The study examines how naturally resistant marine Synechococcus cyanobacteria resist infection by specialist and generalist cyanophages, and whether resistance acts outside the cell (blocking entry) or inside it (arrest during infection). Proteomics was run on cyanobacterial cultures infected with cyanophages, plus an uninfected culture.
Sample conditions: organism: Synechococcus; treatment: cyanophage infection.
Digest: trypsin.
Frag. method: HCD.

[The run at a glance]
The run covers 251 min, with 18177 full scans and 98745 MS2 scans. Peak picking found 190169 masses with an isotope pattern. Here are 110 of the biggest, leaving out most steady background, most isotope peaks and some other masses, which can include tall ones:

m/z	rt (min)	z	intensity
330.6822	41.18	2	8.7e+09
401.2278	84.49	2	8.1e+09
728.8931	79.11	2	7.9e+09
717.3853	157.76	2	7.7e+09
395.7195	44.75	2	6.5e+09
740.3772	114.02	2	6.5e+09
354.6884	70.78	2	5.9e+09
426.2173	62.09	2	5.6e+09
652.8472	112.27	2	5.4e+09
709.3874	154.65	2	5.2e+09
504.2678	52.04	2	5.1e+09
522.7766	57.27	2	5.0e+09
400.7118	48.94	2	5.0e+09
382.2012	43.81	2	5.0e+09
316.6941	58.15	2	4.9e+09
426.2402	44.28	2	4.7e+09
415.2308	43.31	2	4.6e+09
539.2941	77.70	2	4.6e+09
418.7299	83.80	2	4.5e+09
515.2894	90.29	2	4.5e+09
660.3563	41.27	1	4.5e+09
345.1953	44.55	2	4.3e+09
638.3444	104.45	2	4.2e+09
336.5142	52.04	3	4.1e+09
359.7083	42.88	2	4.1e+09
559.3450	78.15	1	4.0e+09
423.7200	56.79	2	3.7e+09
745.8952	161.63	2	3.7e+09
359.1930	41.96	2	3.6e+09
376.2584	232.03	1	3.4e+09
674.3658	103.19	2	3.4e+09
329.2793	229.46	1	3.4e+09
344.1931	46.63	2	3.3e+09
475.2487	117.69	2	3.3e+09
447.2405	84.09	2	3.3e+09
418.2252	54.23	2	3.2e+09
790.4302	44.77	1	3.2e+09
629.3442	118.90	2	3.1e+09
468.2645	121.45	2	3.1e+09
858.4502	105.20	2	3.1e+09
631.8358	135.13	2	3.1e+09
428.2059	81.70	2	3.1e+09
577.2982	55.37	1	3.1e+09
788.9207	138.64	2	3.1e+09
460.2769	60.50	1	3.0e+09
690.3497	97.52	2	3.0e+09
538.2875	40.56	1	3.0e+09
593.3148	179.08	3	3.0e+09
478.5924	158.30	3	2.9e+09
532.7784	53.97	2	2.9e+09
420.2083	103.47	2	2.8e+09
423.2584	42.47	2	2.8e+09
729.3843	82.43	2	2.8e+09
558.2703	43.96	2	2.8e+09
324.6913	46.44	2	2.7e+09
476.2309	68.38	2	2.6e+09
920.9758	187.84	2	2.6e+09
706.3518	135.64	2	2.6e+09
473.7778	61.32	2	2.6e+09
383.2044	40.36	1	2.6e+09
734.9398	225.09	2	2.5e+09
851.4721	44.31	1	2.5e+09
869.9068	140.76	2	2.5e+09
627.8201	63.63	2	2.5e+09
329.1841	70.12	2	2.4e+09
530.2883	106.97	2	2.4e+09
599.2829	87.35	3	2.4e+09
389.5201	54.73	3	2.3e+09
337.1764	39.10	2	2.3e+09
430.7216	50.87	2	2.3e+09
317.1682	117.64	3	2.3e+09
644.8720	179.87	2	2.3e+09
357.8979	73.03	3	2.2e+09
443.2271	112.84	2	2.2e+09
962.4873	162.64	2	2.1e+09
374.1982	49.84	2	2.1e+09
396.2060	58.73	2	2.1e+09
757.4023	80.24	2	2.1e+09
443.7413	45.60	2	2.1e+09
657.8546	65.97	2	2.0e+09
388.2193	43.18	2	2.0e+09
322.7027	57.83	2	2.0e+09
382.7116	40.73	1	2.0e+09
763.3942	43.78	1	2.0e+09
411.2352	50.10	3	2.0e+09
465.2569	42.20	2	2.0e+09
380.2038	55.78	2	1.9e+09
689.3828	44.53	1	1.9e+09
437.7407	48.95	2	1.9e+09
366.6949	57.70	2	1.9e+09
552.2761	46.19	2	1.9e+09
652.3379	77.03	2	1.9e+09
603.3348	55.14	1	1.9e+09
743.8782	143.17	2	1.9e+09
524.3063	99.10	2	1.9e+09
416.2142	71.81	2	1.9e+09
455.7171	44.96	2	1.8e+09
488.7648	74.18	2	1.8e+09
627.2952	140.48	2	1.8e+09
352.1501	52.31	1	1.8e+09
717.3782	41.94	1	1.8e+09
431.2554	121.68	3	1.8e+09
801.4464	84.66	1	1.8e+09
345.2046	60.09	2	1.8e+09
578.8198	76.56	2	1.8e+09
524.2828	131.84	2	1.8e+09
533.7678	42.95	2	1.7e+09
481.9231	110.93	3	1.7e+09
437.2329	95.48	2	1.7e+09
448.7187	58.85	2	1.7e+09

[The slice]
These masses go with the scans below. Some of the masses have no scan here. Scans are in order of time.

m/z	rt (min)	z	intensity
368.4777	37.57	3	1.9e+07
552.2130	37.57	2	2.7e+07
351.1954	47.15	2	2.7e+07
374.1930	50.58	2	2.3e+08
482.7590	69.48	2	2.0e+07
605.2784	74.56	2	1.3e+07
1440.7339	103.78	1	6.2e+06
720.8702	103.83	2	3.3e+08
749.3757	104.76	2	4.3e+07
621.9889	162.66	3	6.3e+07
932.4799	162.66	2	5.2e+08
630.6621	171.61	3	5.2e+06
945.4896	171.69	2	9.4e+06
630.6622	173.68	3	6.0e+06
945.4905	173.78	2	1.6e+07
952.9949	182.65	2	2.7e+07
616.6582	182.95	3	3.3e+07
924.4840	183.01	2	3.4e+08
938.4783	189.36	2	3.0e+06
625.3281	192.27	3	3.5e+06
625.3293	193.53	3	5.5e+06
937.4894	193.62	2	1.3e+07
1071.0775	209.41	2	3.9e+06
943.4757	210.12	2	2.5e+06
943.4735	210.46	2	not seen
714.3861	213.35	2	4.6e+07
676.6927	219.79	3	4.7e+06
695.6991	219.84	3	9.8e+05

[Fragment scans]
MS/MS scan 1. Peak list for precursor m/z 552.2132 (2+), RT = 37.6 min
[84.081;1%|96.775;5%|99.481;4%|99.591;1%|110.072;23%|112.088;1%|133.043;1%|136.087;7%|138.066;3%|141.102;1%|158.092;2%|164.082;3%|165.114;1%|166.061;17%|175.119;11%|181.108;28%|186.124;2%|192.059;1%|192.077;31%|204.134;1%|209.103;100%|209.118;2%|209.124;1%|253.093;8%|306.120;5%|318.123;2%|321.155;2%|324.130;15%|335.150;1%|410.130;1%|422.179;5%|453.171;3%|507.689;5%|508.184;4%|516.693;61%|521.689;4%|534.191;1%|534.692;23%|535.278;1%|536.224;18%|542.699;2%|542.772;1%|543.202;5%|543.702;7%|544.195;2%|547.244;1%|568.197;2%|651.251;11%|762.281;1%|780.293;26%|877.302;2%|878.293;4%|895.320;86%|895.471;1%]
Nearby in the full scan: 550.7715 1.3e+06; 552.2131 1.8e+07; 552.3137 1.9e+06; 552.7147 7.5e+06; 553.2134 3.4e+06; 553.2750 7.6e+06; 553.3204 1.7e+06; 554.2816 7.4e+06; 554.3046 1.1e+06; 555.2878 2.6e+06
Proposed peptide: AHDEDNSC(cam)R, 0.99
What each peak is: {"175.119": "y1", "335.150": "y2", "422.179": "y3", "536.224": "y4", "651.251": "y5", "780.293": "y6", "895.320": "y7", "516.693": "y8^2+", "209.103": "b2", "324.130": "b3", "453.171": "b4", "568.197": "b5", "158.092": "y1-17", "318.123": "y2-17", "762.281": "y6-18", "877.302": "y7-18", "878.293": "y7-17", "507.689": "y8-18^2+", "508.184": "y8-17^2+", "306.120": "b3-18", "181.108": "a2", "543.202": "precursor-18^2+", "543.702": "precursor-17^2+", "253.093": "int HD", "110.072": "imm(H)", "112.088": "imm(R-17)", "133.043": "imm(C(cam))"}

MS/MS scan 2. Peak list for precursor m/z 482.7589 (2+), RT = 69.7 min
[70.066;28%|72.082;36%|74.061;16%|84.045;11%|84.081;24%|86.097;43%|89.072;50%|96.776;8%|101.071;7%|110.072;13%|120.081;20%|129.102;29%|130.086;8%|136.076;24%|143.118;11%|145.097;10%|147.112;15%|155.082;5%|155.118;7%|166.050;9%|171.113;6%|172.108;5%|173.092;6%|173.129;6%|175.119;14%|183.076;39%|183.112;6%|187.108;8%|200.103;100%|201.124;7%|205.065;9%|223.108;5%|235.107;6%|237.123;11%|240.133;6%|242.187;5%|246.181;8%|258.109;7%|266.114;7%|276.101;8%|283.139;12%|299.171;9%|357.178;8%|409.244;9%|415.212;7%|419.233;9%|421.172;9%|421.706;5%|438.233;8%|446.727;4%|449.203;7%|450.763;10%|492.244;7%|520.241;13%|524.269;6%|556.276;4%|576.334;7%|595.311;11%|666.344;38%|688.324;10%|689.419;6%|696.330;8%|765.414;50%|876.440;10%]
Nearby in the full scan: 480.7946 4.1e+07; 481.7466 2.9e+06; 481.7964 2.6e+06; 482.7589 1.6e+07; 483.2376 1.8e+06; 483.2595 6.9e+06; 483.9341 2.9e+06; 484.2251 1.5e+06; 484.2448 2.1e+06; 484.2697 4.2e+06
Proposed peptide: AQVAADYVK, 0.99
What each peak is: {"147.112": "y1", "246.181": "y2", "409.244": "y3", "524.269": "y4", "595.311": "y5", "666.344": "y6", "765.414": "y7", "200.103": "b2", "299.171": "b3", "556.276": "b6", "129.102": "y1-18", "130.086": "y1-17", "876.440": "y8-17", "438.233": "y8-18^2+", "183.076": "b2-17", "172.108": "a2", "143.118": "int VA-28", "171.113": "int VA", "258.109": "int AAD", "357.178": "int VAAD", "421.172": "int AADY", "449.203": "int ADYV", "72.082": "imm(V)", "84.045": "imm(Q-17)", "84.081": "imm(K-17)", "101.071": "imm(Q)", "136.076": "imm(Y)"}

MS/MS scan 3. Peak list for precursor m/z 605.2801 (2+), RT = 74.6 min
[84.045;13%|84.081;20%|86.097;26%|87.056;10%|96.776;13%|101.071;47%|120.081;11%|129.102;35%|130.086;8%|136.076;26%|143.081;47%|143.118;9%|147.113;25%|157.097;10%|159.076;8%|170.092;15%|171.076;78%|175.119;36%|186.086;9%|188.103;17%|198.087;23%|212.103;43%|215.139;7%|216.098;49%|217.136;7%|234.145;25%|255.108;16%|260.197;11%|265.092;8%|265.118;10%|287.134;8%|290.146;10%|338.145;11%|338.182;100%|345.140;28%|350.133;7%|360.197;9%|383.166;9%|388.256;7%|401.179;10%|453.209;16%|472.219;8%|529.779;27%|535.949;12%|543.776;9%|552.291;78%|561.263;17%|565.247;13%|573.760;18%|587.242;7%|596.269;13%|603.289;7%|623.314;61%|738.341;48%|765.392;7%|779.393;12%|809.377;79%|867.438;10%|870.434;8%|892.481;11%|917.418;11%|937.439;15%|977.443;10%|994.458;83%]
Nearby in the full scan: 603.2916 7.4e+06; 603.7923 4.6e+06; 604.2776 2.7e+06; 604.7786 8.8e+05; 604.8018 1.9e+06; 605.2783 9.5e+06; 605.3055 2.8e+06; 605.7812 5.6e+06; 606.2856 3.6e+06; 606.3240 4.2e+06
Proposed peptide: (cam)-GTGQADGLDYR, 0.65 / other, 0.35
What each peak is: {"175.119": "y1", "338.182": "y2", "453.209": "y3", "623.314": "y5", "738.341": "y6", "809.377": "y7", "937.439": "y8", "994.458": "y9", "216.098": "b2", "401.179": "b4", "472.219": "b5", "587.242": "b6", "198.087": "b2-18", "255.108": "b3-18", "383.166": "b4-18", "87.056": "a1", "188.103": "a2", "596.269": "precursor-18^2+", "159.076": "int TG", "186.086": "int GQ", "287.134": "int TGQ", "84.045": "imm(Q-17)", "86.097": "imm(L/I)", "101.071": "imm(Q)", "136.076": "imm(Y)"}

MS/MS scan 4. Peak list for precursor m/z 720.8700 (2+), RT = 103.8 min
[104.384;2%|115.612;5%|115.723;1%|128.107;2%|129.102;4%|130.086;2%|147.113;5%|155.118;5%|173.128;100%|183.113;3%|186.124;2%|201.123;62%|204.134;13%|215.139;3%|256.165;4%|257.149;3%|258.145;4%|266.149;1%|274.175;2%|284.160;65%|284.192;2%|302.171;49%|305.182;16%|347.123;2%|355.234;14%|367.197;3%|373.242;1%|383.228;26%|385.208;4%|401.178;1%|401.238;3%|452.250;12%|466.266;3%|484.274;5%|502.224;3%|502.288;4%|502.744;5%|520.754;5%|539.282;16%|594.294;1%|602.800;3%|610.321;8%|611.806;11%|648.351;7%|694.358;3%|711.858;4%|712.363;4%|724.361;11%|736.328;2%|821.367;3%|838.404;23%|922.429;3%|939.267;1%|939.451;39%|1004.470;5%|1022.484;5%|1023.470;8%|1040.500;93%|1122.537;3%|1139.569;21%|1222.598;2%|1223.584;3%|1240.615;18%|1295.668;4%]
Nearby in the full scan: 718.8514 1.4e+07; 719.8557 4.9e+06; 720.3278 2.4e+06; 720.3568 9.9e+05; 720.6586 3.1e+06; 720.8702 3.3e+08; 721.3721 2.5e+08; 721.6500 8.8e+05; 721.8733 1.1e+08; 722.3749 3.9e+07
Proposed peptide: SLTVTTNNASFTGK, 0.99
What each peak is: {"147.113": "y1", "204.134": "y2", "305.182": "y3", "452.250": "y4", "539.282": "y5", "610.321": "y6", "724.361": "y7", "838.404": "y8", "939.451": "y9", "1040.500": "y10", "520.754": "y10^2+", "1139.569": "y11", "1240.615": "y12", "201.123": "b2", "302.171": "b3", "401.238": "b4", "502.288": "b5", "129.102": "y1-18", "130.086": "y1-17", "186.124": "y2-18", "922.429": "y9-17", "1022.484": "y10-18", "1023.470": "y10-17", "1122.537": "y11-17", "1222.598": "y12-18", "1223.584": "y12-17", "611.806": "y12-18^2+", "183.113": "b2-18", "284.160": "b3-18", "383.228": "b4-18", "484.274": "b5-18", "173.128": "a2", "274.175": "a3", "373.242": "a4", "711.858": "precursor-18^2+", "712.363": "precursor-17^2+", "215.139": "int LT", "401.178": "int TNNA"}

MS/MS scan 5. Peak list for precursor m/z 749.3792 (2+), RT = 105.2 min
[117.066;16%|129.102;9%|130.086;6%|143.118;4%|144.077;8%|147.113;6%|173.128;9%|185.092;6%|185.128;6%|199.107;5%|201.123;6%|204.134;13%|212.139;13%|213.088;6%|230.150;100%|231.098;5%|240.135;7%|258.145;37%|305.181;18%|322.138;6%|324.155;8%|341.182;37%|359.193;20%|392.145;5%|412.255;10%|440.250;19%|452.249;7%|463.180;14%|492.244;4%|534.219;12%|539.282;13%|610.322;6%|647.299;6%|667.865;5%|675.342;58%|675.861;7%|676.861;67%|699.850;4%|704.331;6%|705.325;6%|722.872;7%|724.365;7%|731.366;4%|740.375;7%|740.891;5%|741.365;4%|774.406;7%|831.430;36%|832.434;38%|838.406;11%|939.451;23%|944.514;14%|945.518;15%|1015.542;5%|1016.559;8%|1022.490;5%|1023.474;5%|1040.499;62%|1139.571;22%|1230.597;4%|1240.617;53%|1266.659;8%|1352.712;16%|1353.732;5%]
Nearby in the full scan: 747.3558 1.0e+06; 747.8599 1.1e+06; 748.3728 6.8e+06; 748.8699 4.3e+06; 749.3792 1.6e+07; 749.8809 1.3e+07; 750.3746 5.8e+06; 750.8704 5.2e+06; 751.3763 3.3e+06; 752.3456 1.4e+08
Relative to scan 4, the neutral mass is about 57.02 Da heavier. Shared peaks include that scan's y5, y6, y7, y8, y9, y10, y11 and y12. Moved by the same mass: that scan's b2 to 258.145, b3 to 359.193.
Proposed peptide: (cam)-SLTVTTNNASFTGK, 0.65 / other, 0.35
What each peak is: {"147.113": "y1", "204.134": "y2", "305.181": "y3", "452.249": "y4", "539.282": "y5", "610.322": "y6", "724.365": "y7", "838.406": "y8", "939.451": "y9", "1040.499": "y10", "1139.571": "y11", "1240.617": "y12", "258.145": "b2", "359.193": "b3", "774.406": "b7", "129.102": "y1-18", "130.086": "y1-17", "1022.490": "y10-18", "1023.474": "y10-17", "240.135": "b2-18", "341.182": "b3-18", "440.250": "b4-18", "117.066": "a1", "230.150": "a2", "740.375": "precursor-18^2+", "173.128": "int TV-28", "201.123": "int TV"}

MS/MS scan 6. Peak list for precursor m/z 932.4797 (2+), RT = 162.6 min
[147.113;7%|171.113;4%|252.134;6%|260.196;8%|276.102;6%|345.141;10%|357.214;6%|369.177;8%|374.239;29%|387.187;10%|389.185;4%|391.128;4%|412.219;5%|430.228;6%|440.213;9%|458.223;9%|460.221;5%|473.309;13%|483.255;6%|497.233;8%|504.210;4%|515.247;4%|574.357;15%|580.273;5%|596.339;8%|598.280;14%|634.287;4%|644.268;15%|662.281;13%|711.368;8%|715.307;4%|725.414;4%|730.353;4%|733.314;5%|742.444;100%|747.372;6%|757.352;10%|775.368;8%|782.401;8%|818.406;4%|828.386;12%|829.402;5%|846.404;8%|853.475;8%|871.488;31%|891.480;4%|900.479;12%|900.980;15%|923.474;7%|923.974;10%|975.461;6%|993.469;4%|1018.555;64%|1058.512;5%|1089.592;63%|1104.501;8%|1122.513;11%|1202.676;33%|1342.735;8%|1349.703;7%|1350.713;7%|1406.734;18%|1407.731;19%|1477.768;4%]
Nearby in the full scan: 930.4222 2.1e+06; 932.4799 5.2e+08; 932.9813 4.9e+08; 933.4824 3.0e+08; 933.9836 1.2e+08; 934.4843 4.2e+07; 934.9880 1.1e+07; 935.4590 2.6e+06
Proposed peptide: LGTDAGM(ox)LAFEPATVNIK, 0.99
What each peak is: {"147.113": "y1", "260.196": "y2", "374.239": "y3", "473.309": "y4", "574.357": "y5", "742.444": "y7", "871.488": "y8", "1018.555": "y9", "1089.592": "y10", "1202.676": "y11", "1349.703": "y12", "1406.734": "y13", "1477.768": "y14", "171.113": "b2", "387.187": "b4", "458.223": "b5", "515.247": "b6", "662.281": "b7", "775.368": "b8", "846.404": "b9", "993.469": "b10", "1122.513": "b11", "357.214": "y3-17", "725.414": "y7-17", "853.475": "y8-18", "1342.735": "y13-64", "369.177": "b4-18", "440.213": "b5-18", "497.233": "b6-18", "598.280": "b7-64", "644.268": "b7-18", "711.368": "b8-64", "757.352": "b8-18", "782.401": "b9-64", "828.386": "b9-18", "975.461": "b10-18", "1058.512": "b11-64", "1104.501": "b11-18", "430.228": "a5", "634.287": "a7", "747.372": "a8", "818.406": "a9", "900.479": "precursor-64^2+", "923.474": "precursor-18^2+", "923.974": "precursor-17^2+", "276.102": "int AGM(ox)", "345.141": "int GTDA", "389.185": "int AGM(ox)L", "391.128": "int DAGM(ox)", "483.255": "int PATVN", "596.339": "int PATVNI", "900.980": "precursor-64^2+ isotope", "1350.713": "y12 isotope", "1407.731": "y13 isotope"}

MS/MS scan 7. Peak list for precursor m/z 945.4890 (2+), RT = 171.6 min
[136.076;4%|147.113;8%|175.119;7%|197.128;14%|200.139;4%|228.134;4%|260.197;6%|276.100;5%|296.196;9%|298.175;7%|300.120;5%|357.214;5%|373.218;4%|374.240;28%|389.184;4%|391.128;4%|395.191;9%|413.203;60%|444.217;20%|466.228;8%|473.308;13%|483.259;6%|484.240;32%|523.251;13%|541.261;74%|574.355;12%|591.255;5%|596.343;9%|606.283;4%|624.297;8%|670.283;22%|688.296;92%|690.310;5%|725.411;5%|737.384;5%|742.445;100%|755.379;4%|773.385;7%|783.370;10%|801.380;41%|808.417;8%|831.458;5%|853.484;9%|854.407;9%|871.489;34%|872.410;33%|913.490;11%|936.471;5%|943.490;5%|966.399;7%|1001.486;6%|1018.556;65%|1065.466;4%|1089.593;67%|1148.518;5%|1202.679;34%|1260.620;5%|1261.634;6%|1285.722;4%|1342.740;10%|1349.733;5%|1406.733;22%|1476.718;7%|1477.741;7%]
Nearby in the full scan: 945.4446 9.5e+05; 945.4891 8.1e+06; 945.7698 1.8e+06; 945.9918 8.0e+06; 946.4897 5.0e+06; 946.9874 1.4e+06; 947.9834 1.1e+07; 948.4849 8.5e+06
Relative to scan 6, the neutral mass is about 26.02 Da heavier. Shared peaks include scan 6's y4, y5, y7, y8, y9, y10, y11 and y13. Shifted by that mass: that scan's b2 to 197.128, b4 to 413.203, b5 to 484.240, b6 to 541.261, b7 to 688.296.
Proposed peptide: (+26)-LGTDAGM(ox)LAFEPATVNIK, 0.85 / other, 0.15
What each peak is: {"147.113": "y1", "260.197": "y2", "374.240": "y3", "473.308": "y4", "574.355": "y5", "742.445": "y7", "871.489": "y8", "1018.556": "y9", "1089.593": "y10", "1202.679": "y11", "1406.733": "y13", "197.128": "b2", "298.175": "b3", "413.203": "b4", "484.240": "b5", "541.261": "b6", "688.296": "b7", "801.380": "b8", "872.410": "b9", "1148.518": "b11", "357.214": "y3-17", "853.484": "y8-18", "1285.722": "y12-64", "1342.740": "y13-64", "395.191": "b4-18", "466.228": "b5-18", "523.251": "b6-18", "624.297": "b7-64", "670.283": "b7-18", "737.384": "b8-64", "783.370": "b8-18", "808.417": "b9-64", "854.407": "b9-18", "773.385": "a8", "913.490": "precursor-64^2+", "200.139": "int NI-28", "228.134": "int NI", "276.100": "int AGM(ox)", "389.184": "int AGM(ox)L", "391.128": "int DAGM(ox)", "483.259": "int PATVN", "596.343": "int PATVNI"}

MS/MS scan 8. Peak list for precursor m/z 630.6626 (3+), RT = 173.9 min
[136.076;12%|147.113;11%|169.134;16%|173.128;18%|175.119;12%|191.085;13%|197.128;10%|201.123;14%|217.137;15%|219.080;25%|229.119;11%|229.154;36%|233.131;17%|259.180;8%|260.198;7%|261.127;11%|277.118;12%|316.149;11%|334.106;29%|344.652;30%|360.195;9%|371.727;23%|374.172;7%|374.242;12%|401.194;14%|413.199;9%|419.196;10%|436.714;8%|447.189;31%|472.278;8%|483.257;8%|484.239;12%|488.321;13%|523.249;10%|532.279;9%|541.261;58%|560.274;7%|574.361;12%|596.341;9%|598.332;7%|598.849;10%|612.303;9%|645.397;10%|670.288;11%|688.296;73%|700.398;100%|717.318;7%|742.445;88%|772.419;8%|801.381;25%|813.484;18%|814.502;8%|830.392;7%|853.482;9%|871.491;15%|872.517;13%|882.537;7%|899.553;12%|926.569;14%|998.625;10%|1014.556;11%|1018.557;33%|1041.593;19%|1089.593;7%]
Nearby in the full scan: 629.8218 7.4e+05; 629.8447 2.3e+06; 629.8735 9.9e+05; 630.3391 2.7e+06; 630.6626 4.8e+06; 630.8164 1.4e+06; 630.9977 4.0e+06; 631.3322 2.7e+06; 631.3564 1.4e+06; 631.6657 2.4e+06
The same neutral mass as scan 7, in a different charge state, but 2 min later. Recurring here: that scan's y1, y2, y3, y5, y7, y8, y9 and y10.
Proposed peptide: (+26)-LGTDAGM(ox)LAFEPATVNIK, 0.85 / other, 0.15
What each peak is: {"147.113": "y1", "260.198": "y2", "374.242": "y3", "574.361": "y5", "645.397": "y6", "742.445": "y7", "371.727": "y7^2+", "871.491": "y8", "1018.557": "y9", "1089.593": "y10", "197.128": "b2", "413.199": "b4", "484.239": "b5", "541.261": "b6", "688.296": "b7", "801.381": "b8", "853.482": "y8-18", "523.249": "b6-18", "670.288": "b7-18", "169.134": "a2", "173.128": "int TV-28", "201.123": "int TV", "233.131": "int M(ox)L-28", "261.127": "int M(ox)L", "277.118": "int FE", "374.172": "int FEP", "483.257": "int PATVN", "596.341": "int PATVNI"}

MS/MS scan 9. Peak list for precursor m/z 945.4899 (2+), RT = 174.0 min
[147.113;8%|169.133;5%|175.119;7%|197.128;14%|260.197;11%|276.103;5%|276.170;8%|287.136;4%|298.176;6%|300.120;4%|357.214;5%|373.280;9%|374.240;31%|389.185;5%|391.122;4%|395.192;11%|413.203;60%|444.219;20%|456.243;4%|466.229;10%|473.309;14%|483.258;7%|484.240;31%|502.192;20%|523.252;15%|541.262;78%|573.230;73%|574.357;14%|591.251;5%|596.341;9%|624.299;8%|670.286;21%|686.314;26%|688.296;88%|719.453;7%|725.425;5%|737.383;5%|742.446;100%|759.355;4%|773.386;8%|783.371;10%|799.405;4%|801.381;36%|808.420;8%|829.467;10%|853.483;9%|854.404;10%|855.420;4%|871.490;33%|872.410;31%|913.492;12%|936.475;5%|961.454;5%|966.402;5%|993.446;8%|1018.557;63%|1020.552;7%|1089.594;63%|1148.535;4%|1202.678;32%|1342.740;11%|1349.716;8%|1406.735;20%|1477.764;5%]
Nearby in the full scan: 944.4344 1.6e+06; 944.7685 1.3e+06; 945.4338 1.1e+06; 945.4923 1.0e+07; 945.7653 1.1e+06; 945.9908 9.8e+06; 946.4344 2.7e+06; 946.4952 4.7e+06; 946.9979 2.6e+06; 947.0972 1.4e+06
The same neutral mass as scan 8, at another charge and at about the same time. The peaks in common include scan 8's y1, y2, y3, y5, y7, y8, y9 and y10.
Proposed peptide: (+26)-LGTDAGM(ox)LAFEPATVNIK, 0.80 / other, 0.20
What each peak is: {"147.113": "y1", "260.197": "y2", "374.240": "y3", "473.309": "y4", "574.357": "y5", "742.446": "y7", "871.490": "y8", "1018.557": "y9", "1089.594": "y10", "1202.678": "y11", "1349.716": "y12", "1406.735": "y13", "1477.764": "y14", "197.128": "b2", "298.176": "b3", "413.203": "b4", "484.240": "b5", "541.262": "b6", "688.296": "b7", "801.381": "b8", "872.410": "b9", "1148.535": "b11", "357.214": "y3-17", "725.425": "y7-17", "853.483": "y8-18", "1342.740": "y13-64", "395.192": "b4-18", "466.229": "b5-18", "523.252": "b6-18", "624.299": "b7-64", "670.286": "b7-18", "737.383": "b8-64", "783.371": "b8-18", "808.420": "b9-64", "854.404": "b9-18", "169.133": "a2", "456.243": "a5", "773.386": "a8", "913.492": "precursor-64^2+", "936.475": "precursor-18^2+", "276.103": "int AGM(ox)", "389.185": "int AGM(ox)L", "483.258": "int PATVN", "596.341": "int PATVNI"}

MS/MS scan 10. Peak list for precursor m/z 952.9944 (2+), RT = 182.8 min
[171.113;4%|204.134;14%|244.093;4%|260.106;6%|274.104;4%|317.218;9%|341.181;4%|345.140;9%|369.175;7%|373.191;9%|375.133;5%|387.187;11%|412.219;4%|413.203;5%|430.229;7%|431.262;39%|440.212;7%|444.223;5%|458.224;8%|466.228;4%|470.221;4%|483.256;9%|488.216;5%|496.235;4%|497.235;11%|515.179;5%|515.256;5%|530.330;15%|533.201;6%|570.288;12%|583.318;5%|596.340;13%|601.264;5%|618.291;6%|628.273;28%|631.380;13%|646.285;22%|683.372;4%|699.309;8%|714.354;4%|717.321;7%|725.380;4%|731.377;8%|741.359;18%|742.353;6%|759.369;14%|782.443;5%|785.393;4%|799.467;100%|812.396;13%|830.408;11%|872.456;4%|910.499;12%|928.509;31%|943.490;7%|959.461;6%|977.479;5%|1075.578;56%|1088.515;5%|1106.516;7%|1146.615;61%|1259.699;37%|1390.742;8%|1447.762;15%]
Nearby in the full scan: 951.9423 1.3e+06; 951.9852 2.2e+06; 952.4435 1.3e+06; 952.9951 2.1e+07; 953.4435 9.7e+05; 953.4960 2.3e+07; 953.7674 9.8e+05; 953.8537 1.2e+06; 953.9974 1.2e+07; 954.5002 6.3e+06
Proposed peptide: no peptide assigned

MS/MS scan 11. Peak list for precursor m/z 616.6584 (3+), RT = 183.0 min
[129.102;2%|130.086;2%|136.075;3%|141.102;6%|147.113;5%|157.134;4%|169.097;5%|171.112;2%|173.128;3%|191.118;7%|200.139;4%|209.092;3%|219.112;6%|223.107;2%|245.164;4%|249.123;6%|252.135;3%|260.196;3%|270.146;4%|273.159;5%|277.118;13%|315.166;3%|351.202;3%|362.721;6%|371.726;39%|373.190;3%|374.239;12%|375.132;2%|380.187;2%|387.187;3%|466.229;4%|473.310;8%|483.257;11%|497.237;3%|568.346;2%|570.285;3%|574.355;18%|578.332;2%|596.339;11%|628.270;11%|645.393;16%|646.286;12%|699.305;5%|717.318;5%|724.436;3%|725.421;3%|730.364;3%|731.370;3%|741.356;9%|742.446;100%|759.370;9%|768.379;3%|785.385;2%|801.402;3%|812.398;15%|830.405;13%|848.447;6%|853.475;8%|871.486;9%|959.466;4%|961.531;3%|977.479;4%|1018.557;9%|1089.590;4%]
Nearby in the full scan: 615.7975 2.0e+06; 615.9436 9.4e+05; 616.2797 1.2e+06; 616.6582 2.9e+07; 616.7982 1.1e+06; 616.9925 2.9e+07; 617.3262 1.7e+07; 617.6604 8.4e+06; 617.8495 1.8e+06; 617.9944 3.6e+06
Relative to scan 6, this peptide measures about 15.99 Da lighter. Recurring here: scan 6's y2, y3, y4, y5, y7, y8, y9 and y10. Shifted by that mass: that scan's b7 to 646.286, b8 to 759.370, b9 to 830.405, b10 to 977.479.
Proposed peptide: LGTDAGMLAFEPATVNIK, 0.99
What each peak is: {"147.113": "y1", "260.196": "y2", "374.239": "y3", "473.310": "y4", "574.355": "y5", "645.393": "y6", "742.446": "y7", "371.726": "y7^2+", "871.486": "y8", "1018.557": "y9", "1089.590": "y10", "171.112": "b2", "387.187": "b4", "646.286": "b7", "759.370": "b8", "830.405": "b9", "977.479": "b10", "129.102": "y1-18", "130.086": "y1-17", "724.436": "y7-18", "725.421": "y7-17", "362.721": "y7-18^2+", "853.475": "y8-18", "497.237": "b6-18", "628.270": "b7-18", "741.356": "b8-18", "812.398": "b9-18", "959.466": "b10-18", "731.370": "a8", "141.102": "int PA-28", "169.097": "int PA", "191.118": "int AF-28", "219.112": "int AF", "249.123": "int FE-28", "252.135": "int PAT-18", "270.146": "int PAT", "277.118": "int FE", "315.166": "int TVN", "373.190": "int AGML", "375.132": "int DAGM", "483.257": "int PATVN", "596.339": "int PATVNI"}

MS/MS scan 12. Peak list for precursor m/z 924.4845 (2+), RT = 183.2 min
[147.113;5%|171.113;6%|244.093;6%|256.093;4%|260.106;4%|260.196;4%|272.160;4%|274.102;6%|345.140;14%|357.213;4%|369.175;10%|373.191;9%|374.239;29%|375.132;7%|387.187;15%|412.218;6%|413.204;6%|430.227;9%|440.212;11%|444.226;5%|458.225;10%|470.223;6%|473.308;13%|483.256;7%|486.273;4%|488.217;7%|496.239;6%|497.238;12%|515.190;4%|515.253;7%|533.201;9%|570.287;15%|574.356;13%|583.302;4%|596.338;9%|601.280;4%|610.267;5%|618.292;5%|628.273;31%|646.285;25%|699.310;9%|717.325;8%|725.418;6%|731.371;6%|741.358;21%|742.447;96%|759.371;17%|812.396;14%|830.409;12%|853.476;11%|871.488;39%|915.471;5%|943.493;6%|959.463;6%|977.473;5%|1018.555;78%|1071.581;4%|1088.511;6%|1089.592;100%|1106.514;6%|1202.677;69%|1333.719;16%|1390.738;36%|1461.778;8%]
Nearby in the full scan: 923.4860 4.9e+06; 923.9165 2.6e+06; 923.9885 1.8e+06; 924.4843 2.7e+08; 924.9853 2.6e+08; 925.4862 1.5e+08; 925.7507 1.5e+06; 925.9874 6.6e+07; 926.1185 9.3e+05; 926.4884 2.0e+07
Same neutral mass as scan 11, at another charge and at about the same time. Recurring here: scan 11's y2, y3, y4, y5, y7, y8, y9 and y10.
Proposed peptide: LGTDAGMLAFEPATVNIK, 0.99
What each peak is: {"147.113": "y1", "260.196": "y2", "374.239": "y3", "473.308": "y4", "574.356": "y5", "742.447": "y7", "871.488": "y8", "1018.555": "y9", "1089.592": "y10", "1202.677": "y11", "1333.719": "y12", "1390.738": "y13", "1461.778": "y14", "171.113": "b2", "272.160": "b3", "387.187": "b4", "458.225": "b5", "646.285": "b7", "759.371": "b8", "830.409": "b9", "977.473": "b10", "1106.514": "b11", "357.213": "y3-17", "725.418": "y7-17", "853.476": "y8-18", "1071.581": "y10-18", "369.175": "b4-18", "440.212": "b5-18", "497.238": "b6-18", "628.273": "b7-18", "741.358": "b8-18", "812.396": "b9-18", "959.463": "b10-18", "1088.511": "b11-18", "430.227": "a5", "618.292": "a7", "731.371": "a8", "915.471": "precursor-18^2+", "244.093": "int DAG", "256.093": "int GTD-18", "260.106": "int AGM", "274.102": "int GTD", "345.140": "int GTDA", "373.191": "int AGML", "375.132": "int DAGM", "483.256": "int PATVN", "596.338": "int PATVNI"}

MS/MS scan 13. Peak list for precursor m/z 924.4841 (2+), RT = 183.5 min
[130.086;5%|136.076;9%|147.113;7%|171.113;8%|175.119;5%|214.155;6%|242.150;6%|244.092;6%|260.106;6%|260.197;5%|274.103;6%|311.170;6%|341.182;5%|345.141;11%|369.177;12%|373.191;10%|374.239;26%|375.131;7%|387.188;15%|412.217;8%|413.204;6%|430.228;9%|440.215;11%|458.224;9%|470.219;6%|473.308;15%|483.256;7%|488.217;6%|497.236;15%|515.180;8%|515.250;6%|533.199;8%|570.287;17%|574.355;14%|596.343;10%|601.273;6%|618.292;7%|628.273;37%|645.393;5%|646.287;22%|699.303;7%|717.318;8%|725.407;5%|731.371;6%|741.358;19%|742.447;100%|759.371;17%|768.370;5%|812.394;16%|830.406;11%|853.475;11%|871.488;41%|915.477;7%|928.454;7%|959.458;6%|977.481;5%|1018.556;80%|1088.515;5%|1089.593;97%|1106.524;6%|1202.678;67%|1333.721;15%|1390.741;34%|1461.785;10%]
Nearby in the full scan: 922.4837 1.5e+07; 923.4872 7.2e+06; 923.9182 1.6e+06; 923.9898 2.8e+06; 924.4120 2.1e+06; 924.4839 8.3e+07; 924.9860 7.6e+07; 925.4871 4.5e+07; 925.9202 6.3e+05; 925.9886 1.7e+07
Same neutral mass as scan 11, at another charge. The peaks in common include scan 11's y3, y4, y5, y6, y7, y8, y9 and y10.
Proposed peptide: LGTDAGMLAFEPATVNIK, 0.99
What each peak is: {"147.113": "y1", "260.197": "y2", "374.239": "y3", "473.308": "y4", "574.355": "y5", "645.393": "y6", "742.447": "y7", "871.488": "y8", "1018.556": "y9", "1089.593": "y10", "1202.678": "y11", "1333.721": "y12", "1390.741": "y13", "1461.785": "y14", "171.113": "b2", "387.188": "b4", "458.224": "b5", "515.250": "b6", "646.287": "b7", "759.371": "b8", "830.406": "b9", "977.481": "b10", "1106.524": "b11", "130.086": "y1-17", "853.475": "y8-18", "369.177": "b4-18", "440.215": "b5-18", "497.236": "b6-18", "628.273": "b7-18", "741.358": "b8-18", "812.394": "b9-18", "959.458": "b10-18", "1088.515": "b11-18", "430.228": "a5", "618.292": "a7", "731.371": "a8", "915.477": "precursor-18^2+", "244.092": "int DAG", "260.106": "int AGM", "274.103": "int GTD", "345.141": "int GTDA", "373.191": "int AGML", "375.131": "int DAGM", "483.256": "int PATVN", "596.343": "int PATVNI"}

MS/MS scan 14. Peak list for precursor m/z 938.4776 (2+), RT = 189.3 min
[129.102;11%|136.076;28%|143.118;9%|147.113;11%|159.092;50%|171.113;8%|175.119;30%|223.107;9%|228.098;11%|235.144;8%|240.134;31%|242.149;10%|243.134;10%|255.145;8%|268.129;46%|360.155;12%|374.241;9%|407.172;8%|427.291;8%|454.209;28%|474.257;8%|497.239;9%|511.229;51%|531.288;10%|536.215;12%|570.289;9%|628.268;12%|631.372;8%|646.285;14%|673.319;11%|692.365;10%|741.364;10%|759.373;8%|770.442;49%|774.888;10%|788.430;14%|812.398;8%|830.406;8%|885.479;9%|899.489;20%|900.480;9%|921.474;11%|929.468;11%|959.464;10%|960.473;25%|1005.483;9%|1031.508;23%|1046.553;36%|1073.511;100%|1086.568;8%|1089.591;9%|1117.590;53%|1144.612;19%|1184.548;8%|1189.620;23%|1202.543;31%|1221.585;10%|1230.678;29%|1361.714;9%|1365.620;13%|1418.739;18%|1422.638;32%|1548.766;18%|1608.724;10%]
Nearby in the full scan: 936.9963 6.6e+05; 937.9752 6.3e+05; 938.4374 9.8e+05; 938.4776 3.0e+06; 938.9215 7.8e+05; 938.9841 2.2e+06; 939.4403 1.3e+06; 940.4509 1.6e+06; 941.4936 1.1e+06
Compared with scan 12, this peptide measures about 27.99 Da heavier. Recurring here: scan 12's b2, b7, b8, b9, y1 and y3. Moved by the same mass: scan 12's y7 to 770.442, y8 to 899.489, y9 to 1046.553, y10 to 1117.590, y11 to 1230.678.
Proposed peptide: LGTDAGMLAFEPAT(fo)VNIK, 0.85 / other, 0.15
What each peak is: {"147.113": "y1", "374.241": "y3", "770.442": "y7", "899.489": "y8", "1046.553": "y9", "1117.590": "y10", "1230.678": "y11", "1361.714": "y12", "1418.739": "y13", "171.113": "b2", "646.285": "b7", "759.373": "b8", "830.406": "b9", "129.102": "y1-18", "497.239": "b6-18", "628.268": "b7-18", "741.364": "b8-18", "812.398": "b9-18", "959.464": "b10-18", "143.118": "a2", "929.468": "precursor-18^2+"}

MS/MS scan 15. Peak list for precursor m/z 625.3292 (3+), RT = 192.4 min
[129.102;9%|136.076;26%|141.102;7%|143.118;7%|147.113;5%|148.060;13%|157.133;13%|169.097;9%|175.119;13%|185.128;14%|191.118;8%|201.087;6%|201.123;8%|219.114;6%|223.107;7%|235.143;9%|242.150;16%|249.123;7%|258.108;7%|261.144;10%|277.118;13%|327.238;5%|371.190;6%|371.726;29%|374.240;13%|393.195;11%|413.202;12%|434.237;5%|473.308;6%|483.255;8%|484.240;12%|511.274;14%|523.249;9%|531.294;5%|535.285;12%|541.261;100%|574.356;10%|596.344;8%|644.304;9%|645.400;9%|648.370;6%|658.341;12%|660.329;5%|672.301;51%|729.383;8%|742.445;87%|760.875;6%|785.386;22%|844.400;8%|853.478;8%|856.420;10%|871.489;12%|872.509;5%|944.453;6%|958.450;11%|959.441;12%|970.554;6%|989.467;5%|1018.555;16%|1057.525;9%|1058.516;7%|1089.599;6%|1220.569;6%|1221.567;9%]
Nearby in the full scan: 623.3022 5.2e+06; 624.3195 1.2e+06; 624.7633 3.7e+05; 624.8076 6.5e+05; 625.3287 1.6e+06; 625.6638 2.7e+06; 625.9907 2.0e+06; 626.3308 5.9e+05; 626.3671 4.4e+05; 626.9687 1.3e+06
Compared with scan 7, this peptide measures about 16.00 Da lighter. Recurring here: scan 7's y1, y3, y4, y5, y7, y8, y9 and y10. Moved by the same mass: that scan's b7 to 672.301, b8 to 785.386, b9 to 856.420.
Proposed peptide: (+26)-LGTDAGMLAFEPATVNIK, 0.85 / other, 0.15
What each peak is: {"147.113": "y1", "374.240": "y3", "473.308": "y4", "574.356": "y5", "742.445": "y7", "371.726": "y7^2+", "871.489": "y8", "1018.555": "y9", "1089.599": "y10", "413.202": "b4", "484.240": "b5", "541.261": "b6", "672.301": "b7", "785.386": "b8", "856.420": "b9", "129.102": "y1-18", "853.478": "y8-18", "523.249": "b6-18", "644.304": "a7", "141.102": "int PA-28", "157.133": "int LA-28", "169.097": "int PA", "185.128": "int LA", "191.118": "int AF-28", "201.123": "int TV", "219.114": "int AF", "249.123": "int FE-28", "277.118": "int FE", "483.255": "int PATVN", "596.344": "int PATVNI"}

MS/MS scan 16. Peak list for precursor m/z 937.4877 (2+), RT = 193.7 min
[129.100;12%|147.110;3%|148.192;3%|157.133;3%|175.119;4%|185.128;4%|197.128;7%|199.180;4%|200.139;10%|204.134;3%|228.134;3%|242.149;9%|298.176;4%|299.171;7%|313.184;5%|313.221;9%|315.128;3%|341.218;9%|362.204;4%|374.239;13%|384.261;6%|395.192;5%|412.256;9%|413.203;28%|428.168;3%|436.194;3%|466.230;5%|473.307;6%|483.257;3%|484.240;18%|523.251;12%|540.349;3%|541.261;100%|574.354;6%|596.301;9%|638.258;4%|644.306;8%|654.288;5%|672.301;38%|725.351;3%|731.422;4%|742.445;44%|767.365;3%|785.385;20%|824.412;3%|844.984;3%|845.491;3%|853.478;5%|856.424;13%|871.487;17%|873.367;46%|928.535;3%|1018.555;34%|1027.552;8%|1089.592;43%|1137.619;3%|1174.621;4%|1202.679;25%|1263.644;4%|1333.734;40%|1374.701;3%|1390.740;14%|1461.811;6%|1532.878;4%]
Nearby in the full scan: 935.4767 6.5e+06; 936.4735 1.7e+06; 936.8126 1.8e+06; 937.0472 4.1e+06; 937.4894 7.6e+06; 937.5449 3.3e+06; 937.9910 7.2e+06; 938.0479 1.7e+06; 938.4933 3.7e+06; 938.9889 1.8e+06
The same neutral mass as scan 15, in a different charge state. Shared peaks include scan 15's y1, y3, y4, y5, y7, y8, y9 and y10.
Proposed peptide: (+26)-LGTDAGMLAFEPATVNIK, 0.90
What each peak is: {"147.110": "y1", "374.239": "y3", "473.307": "y4", "574.354": "y5", "742.445": "y7", "871.487": "y8", "1018.555": "y9", "1089.592": "y10", "1202.679": "y11", "1390.740": "y13", "197.128": "b2", "298.176": "b3", "413.203": "b4", "484.240": "b5", "541.261": "b6", "672.301": "b7", "785.385": "b8", "856.424": "b9", "853.478": "y8-18", "395.192": "b4-18", "466.230": "b5-18", "523.251": "b6-18", "654.288": "b7-18", "644.306": "a7", "157.133": "int LA-28", "185.128": "int LA", "200.139": "int NI-28", "228.134": "int NI", "483.257": "int PATVN"}

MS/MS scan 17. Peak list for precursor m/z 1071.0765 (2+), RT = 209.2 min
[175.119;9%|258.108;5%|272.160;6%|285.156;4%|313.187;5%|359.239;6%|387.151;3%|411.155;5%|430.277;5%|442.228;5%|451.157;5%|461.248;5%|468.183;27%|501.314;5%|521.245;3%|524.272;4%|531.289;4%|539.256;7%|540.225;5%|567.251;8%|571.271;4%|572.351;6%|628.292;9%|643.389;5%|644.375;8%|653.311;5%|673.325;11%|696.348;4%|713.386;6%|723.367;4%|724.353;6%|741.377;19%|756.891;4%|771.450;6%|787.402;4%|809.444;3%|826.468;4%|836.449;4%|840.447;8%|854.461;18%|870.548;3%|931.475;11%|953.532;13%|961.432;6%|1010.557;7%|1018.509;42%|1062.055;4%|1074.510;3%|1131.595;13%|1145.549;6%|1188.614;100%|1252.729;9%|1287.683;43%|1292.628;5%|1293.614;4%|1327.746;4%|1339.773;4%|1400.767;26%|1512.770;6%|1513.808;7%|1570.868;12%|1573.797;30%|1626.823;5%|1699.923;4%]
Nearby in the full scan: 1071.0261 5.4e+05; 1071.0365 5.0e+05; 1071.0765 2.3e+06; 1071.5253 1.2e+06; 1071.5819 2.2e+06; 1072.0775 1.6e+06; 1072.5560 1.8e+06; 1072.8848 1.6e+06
Proposed peptide: LAQEEGLLVGISC(cam)GAAAAAAIR, 0.99
What each peak is: {"175.119": "y1", "359.239": "y3", "430.277": "y4", "501.314": "y5", "572.351": "y6", "643.389": "y7", "771.450": "y9", "931.475": "y10", "1018.509": "y11", "1131.595": "y12", "1188.614": "y13", "1287.683": "y14", "1400.767": "y15", "1570.868": "y17", "1699.923": "y18", "313.187": "b3", "442.228": "b4", "571.271": "b5", "628.292": "b6", "741.377": "b7", "854.461": "b8", "953.532": "b9", "1010.557": "b10", "723.367": "b7-18", "724.353": "b7-17", "836.449": "b8-18", "713.386": "a7", "826.468": "a8", "258.108": "int QE", "285.156": "int AAAA", "387.151": "int QEE"}

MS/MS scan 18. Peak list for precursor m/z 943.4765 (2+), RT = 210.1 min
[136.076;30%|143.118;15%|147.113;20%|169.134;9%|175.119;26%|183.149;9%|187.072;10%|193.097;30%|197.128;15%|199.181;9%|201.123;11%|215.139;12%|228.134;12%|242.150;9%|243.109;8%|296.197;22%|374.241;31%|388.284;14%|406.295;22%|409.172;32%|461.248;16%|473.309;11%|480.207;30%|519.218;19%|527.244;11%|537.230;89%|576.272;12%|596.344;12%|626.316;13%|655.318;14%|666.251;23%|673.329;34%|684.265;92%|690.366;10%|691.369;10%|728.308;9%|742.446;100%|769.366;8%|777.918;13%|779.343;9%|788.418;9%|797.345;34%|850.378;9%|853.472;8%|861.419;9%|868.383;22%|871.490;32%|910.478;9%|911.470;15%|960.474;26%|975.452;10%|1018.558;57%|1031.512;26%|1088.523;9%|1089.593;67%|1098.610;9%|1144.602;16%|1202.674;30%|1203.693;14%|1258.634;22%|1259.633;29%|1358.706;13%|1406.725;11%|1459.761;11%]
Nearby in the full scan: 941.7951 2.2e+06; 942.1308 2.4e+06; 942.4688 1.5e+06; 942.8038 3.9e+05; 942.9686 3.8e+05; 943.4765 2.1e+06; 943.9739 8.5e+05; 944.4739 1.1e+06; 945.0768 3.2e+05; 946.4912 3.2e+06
Compared with scan 6, the neutral mass is about 21.99 Da heavier. Recurring here: that scan's y3, y4, y7, y8, y9, y10, y11 and y13. Moved by the same mass: scan 6's b4 to 409.172, b5 to 480.207, b6 to 537.230, b7 to 684.265, b8 to 797.345.
Proposed peptide: LGTDAGM(ox)LAFEPATVNIK and a sodium ion in place of a proton (+21.982 Da), position not fixed by the fragments, 0.85 / other, 0.15
What each peak is: {"147.113": "y1", "374.241": "y3", "473.309": "y4", "742.446": "y7", "871.490": "y8", "1018.558": "y9", "1089.593": "y10", "1202.674": "y11", "1406.725": "y13", "409.172": "b4", "480.207": "b5", "537.230": "b6", "684.265": "b7", "797.345": "b8", "868.383": "b9", "853.472": "y8-18", "1459.761": "y14-18", "519.218": "b6-18", "666.251": "b7-18", "779.343": "b8-18", "850.378": "b9-18", "143.118": "a2", "911.470": "precursor-64^2+", "201.123": "int TV", "228.134": "int NI", "596.344": "int PATVNI"}

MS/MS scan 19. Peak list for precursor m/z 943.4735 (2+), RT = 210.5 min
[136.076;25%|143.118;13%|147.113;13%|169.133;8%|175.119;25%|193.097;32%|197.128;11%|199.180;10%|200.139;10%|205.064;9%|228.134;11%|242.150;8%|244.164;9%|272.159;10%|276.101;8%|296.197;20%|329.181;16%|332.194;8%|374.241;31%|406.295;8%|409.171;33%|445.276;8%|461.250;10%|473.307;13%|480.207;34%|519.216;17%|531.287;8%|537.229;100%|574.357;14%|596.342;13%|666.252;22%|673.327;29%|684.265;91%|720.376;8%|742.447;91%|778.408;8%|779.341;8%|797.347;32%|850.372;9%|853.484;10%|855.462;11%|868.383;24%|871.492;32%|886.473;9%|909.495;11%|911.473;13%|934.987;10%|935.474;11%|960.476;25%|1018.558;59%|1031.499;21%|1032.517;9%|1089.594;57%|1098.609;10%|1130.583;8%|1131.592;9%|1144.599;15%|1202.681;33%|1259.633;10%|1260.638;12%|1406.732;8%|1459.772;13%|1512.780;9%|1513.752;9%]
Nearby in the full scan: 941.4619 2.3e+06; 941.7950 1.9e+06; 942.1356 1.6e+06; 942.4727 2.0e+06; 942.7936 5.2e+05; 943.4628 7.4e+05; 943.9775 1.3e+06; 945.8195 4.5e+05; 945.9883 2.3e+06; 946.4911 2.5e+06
The same precursor as scan 18 and at about the same time. Shared peaks include scan 18's y3, y4, y7, y8, y9, y10, y11 and y13.
Proposed peptide: LGTDAGM(ox)LAFEPATVNIK, carrying a sodium ion in place of a proton (+21.982 Da) at an undetermined site, 0.90
What each peak is: {"147.113": "y1", "374.241": "y3", "473.307": "y4", "574.357": "y5", "742.447": "y7", "871.492": "y8", "1018.558": "y9", "1089.594": "y10", "1202.681": "y11", "1406.732": "y13", "272.159": "b3", "409.171": "b4", "480.207": "b5", "537.229": "b6", "684.265": "b7", "797.347": "b8", "868.383": "b9", "853.484": "y8-18", "1459.772": "y14-18", "519.216": "b6-18", "666.252": "b7-18", "779.341": "b8-18", "850.372": "b9-18", "143.118": "a2", "244.164": "a3", "911.473": "precursor-64^2+", "200.139": "int NI-28", "205.064": "int GM(ox)", "228.134": "int NI", "276.101": "int AGM(ox)", "596.342": "int PATVNI"}

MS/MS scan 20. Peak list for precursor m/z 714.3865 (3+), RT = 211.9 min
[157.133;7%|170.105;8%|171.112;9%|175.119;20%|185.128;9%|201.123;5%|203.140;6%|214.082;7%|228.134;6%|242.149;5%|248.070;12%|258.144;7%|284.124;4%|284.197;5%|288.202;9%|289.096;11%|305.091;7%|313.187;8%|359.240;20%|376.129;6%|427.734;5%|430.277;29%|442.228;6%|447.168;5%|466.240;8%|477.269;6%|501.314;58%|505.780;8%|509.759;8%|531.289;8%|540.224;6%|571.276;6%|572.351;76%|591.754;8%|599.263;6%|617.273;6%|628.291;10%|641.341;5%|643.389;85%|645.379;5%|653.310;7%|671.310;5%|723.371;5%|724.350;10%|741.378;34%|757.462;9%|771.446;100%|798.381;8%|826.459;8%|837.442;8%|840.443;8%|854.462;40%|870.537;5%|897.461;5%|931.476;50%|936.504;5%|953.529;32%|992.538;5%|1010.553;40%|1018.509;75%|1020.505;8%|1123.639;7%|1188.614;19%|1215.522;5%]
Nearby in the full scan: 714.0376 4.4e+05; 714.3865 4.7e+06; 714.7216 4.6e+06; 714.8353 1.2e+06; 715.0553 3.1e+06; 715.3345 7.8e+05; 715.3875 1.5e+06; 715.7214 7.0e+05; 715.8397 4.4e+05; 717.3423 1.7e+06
Same neutral mass as scan 17, at another charge, but 3 min later. The peaks in common include that scan's y4, y5, y6, y7, y9, y10, y11 and y13.
Proposed peptide: LAQEEGLLVGISC(cam)GAAAAAAIR, 0.99
What each peak is: {"175.119": "y1", "288.202": "y2", "359.240": "y3", "430.277": "y4", "501.314": "y5", "572.351": "y6", "643.389": "y7", "771.446": "y9", "931.476": "y10", "466.240": "y10^2+", "1018.509": "y11", "509.759": "y11^2+", "1188.614": "y13", "185.128": "b2", "313.187": "b3", "442.228": "b4", "571.276": "b5", "628.291": "b6", "741.378": "b7", "854.462": "b8", "953.529": "b9", "1010.553": "b10", "1123.639": "b11", "723.371": "b7-18", "724.350": "b7-17", "837.442": "b8-17", "936.504": "b9-17", "992.538": "b10-18", "157.133": "a2", "171.112": "int GL", "201.123": "int IS", "248.070": "int SC(cam)", "258.144": "int GIS", "284.197": "int GLL", "289.096": "int C(cam)GA", "305.091": "int SC(cam)G", "376.129": "int SC(cam)GA"}

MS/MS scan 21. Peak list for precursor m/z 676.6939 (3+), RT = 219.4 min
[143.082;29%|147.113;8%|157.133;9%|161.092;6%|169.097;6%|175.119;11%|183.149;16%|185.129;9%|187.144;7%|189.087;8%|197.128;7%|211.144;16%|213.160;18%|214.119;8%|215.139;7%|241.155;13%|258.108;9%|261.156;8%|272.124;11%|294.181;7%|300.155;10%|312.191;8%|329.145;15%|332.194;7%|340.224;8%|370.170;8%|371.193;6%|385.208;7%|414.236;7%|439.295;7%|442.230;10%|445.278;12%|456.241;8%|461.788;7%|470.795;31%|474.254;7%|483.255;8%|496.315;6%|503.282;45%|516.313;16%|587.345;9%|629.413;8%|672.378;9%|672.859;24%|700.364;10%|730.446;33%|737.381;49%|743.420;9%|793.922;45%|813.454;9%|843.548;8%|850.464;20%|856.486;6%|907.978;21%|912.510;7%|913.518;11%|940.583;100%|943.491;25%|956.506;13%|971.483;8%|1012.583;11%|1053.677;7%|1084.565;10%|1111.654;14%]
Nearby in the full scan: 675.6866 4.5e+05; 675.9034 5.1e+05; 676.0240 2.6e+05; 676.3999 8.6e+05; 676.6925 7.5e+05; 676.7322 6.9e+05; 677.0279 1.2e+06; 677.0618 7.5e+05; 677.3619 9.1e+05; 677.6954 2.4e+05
Proposed peptide: AAADLLESVEAALRDPSTAK, 0.90
What each peak is: {"147.113": "y1", "503.282": "y5", "672.859": "y13^2+", "737.381": "y14^2+", "793.922": "y15^2+", "850.464": "y16^2+", "907.978": "y17^2+", "943.491": "y18^2+", "143.082": "b2", "214.119": "b3", "329.145": "b4", "442.230": "b5", "414.236": "a5", "258.108": "int AAD", "272.124": "int EAA", "300.155": "int ADL", "371.193": "int AADL", "385.208": "int EAAL"}

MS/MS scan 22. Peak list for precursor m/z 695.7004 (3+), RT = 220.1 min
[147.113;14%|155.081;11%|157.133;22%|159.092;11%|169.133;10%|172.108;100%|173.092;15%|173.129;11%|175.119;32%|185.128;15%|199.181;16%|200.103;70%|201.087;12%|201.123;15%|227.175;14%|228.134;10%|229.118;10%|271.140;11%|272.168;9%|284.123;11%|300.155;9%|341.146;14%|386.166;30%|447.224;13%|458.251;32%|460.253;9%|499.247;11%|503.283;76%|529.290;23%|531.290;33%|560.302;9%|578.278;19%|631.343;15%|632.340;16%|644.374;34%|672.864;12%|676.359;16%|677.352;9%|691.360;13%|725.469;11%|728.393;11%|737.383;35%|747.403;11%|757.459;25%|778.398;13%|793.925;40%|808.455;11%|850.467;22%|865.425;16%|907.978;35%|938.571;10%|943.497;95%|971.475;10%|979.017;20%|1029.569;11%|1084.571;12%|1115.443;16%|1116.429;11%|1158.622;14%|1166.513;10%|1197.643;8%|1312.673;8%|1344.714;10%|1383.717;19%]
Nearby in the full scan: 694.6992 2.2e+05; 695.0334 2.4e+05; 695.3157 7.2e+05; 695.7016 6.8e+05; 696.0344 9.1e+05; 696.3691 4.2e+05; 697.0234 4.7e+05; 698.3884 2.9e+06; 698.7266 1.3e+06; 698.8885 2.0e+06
Relative to scan 21, the neutral mass is about 57.02 Da heavier. Shared peaks include scan 21's y1, y5, y13^2+, y14^2+, y15^2+, y16^2+, y17^2+ and y18^2+. Moved by the same mass: scan 21's b2 to 200.103, b3 to 271.140, b4 to 386.166, b5 to 499.247.
Proposed peptide: (cam)-AAADLLESVEAALRDPSTAK, 0.75 / other, 0.25
What each peak is: {"147.113": "y1", "503.283": "y5", "1029.569": "y10", "1158.622": "y11", "1344.714": "y13", "672.864": "y13^2+", "737.383": "y14^2+", "793.925": "y15^2+", "850.467": "y16^2+", "907.978": "y17^2+", "943.497": "y18^2+", "979.017": "y19^2+", "200.103": "b2", "271.140": "b3", "386.166": "b4", "499.247": "b5", "201.123": "y2-17", "172.108": "a2", "155.081": "int TA-18", "157.133": "int AL-28", "173.092": "int TA", "185.128": "int AL", "199.181": "int LL-28", "201.087": "int EA", "227.175": "int LL", "229.118": "int DL", "300.155": "int ADL"}

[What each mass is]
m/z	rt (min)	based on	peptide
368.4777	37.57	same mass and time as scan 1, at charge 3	AHDEDNSC(cam)R
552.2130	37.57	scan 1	AHDEDNSC(cam)R
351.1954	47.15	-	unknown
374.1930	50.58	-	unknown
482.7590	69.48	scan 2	AQVAADYVK
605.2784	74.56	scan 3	(cam)-GTGQADGLDYR (uncertain)
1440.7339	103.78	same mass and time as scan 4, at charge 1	SLTVTTNNASFTGK
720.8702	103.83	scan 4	SLTVTTNNASFTGK
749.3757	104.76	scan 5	(cam)-SLTVTTNNASFTGK (uncertain)
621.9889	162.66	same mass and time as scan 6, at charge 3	LGTDAGM(ox)LAFEPATVNIK
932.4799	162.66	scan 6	LGTDAGM(ox)LAFEPATVNIK
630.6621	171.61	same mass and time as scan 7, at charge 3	(+26)-LGTDAGM(ox)LAFEPATVNIK
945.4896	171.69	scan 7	(+26)-LGTDAGM(ox)LAFEPATVNIK
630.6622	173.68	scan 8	(+26)-LGTDAGM(ox)LAFEPATVNIK
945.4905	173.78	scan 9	(+26)-LGTDAGM(ox)LAFEPATVNIK (uncertain)
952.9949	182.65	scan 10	unknown
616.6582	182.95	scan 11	LGTDAGMLAFEPATVNIK
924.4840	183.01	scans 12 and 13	LGTDAGMLAFEPATVNIK
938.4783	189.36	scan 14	LGTDAGMLAFEPAT(fo)VNIK
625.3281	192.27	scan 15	(+26)-LGTDAGMLAFEPATVNIK
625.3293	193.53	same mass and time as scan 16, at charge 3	(+26)-LGTDAGMLAFEPATVNIK
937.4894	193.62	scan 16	(+26)-LGTDAGMLAFEPATVNIK
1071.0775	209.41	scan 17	LAQEEGLLVGISC(cam)GAAAAAAIR
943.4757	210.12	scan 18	LGTDAGM(ox)LAFEPATVNIK plus a sodium ion in place of a proton (+21.982 Da), site not determined
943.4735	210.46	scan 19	LGTDAGM(ox)LAFEPATVNIK, carrying a sodium ion in place of a proton (+21.982 Da) at an undetermined site
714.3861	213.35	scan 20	LAQEEGLLVGISC(cam)GAAAAAAIR
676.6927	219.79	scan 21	AAADLLESVEAALRDPSTAK
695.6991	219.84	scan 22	(cam)-AAADLLESVEAALRDPSTAK (uncertain)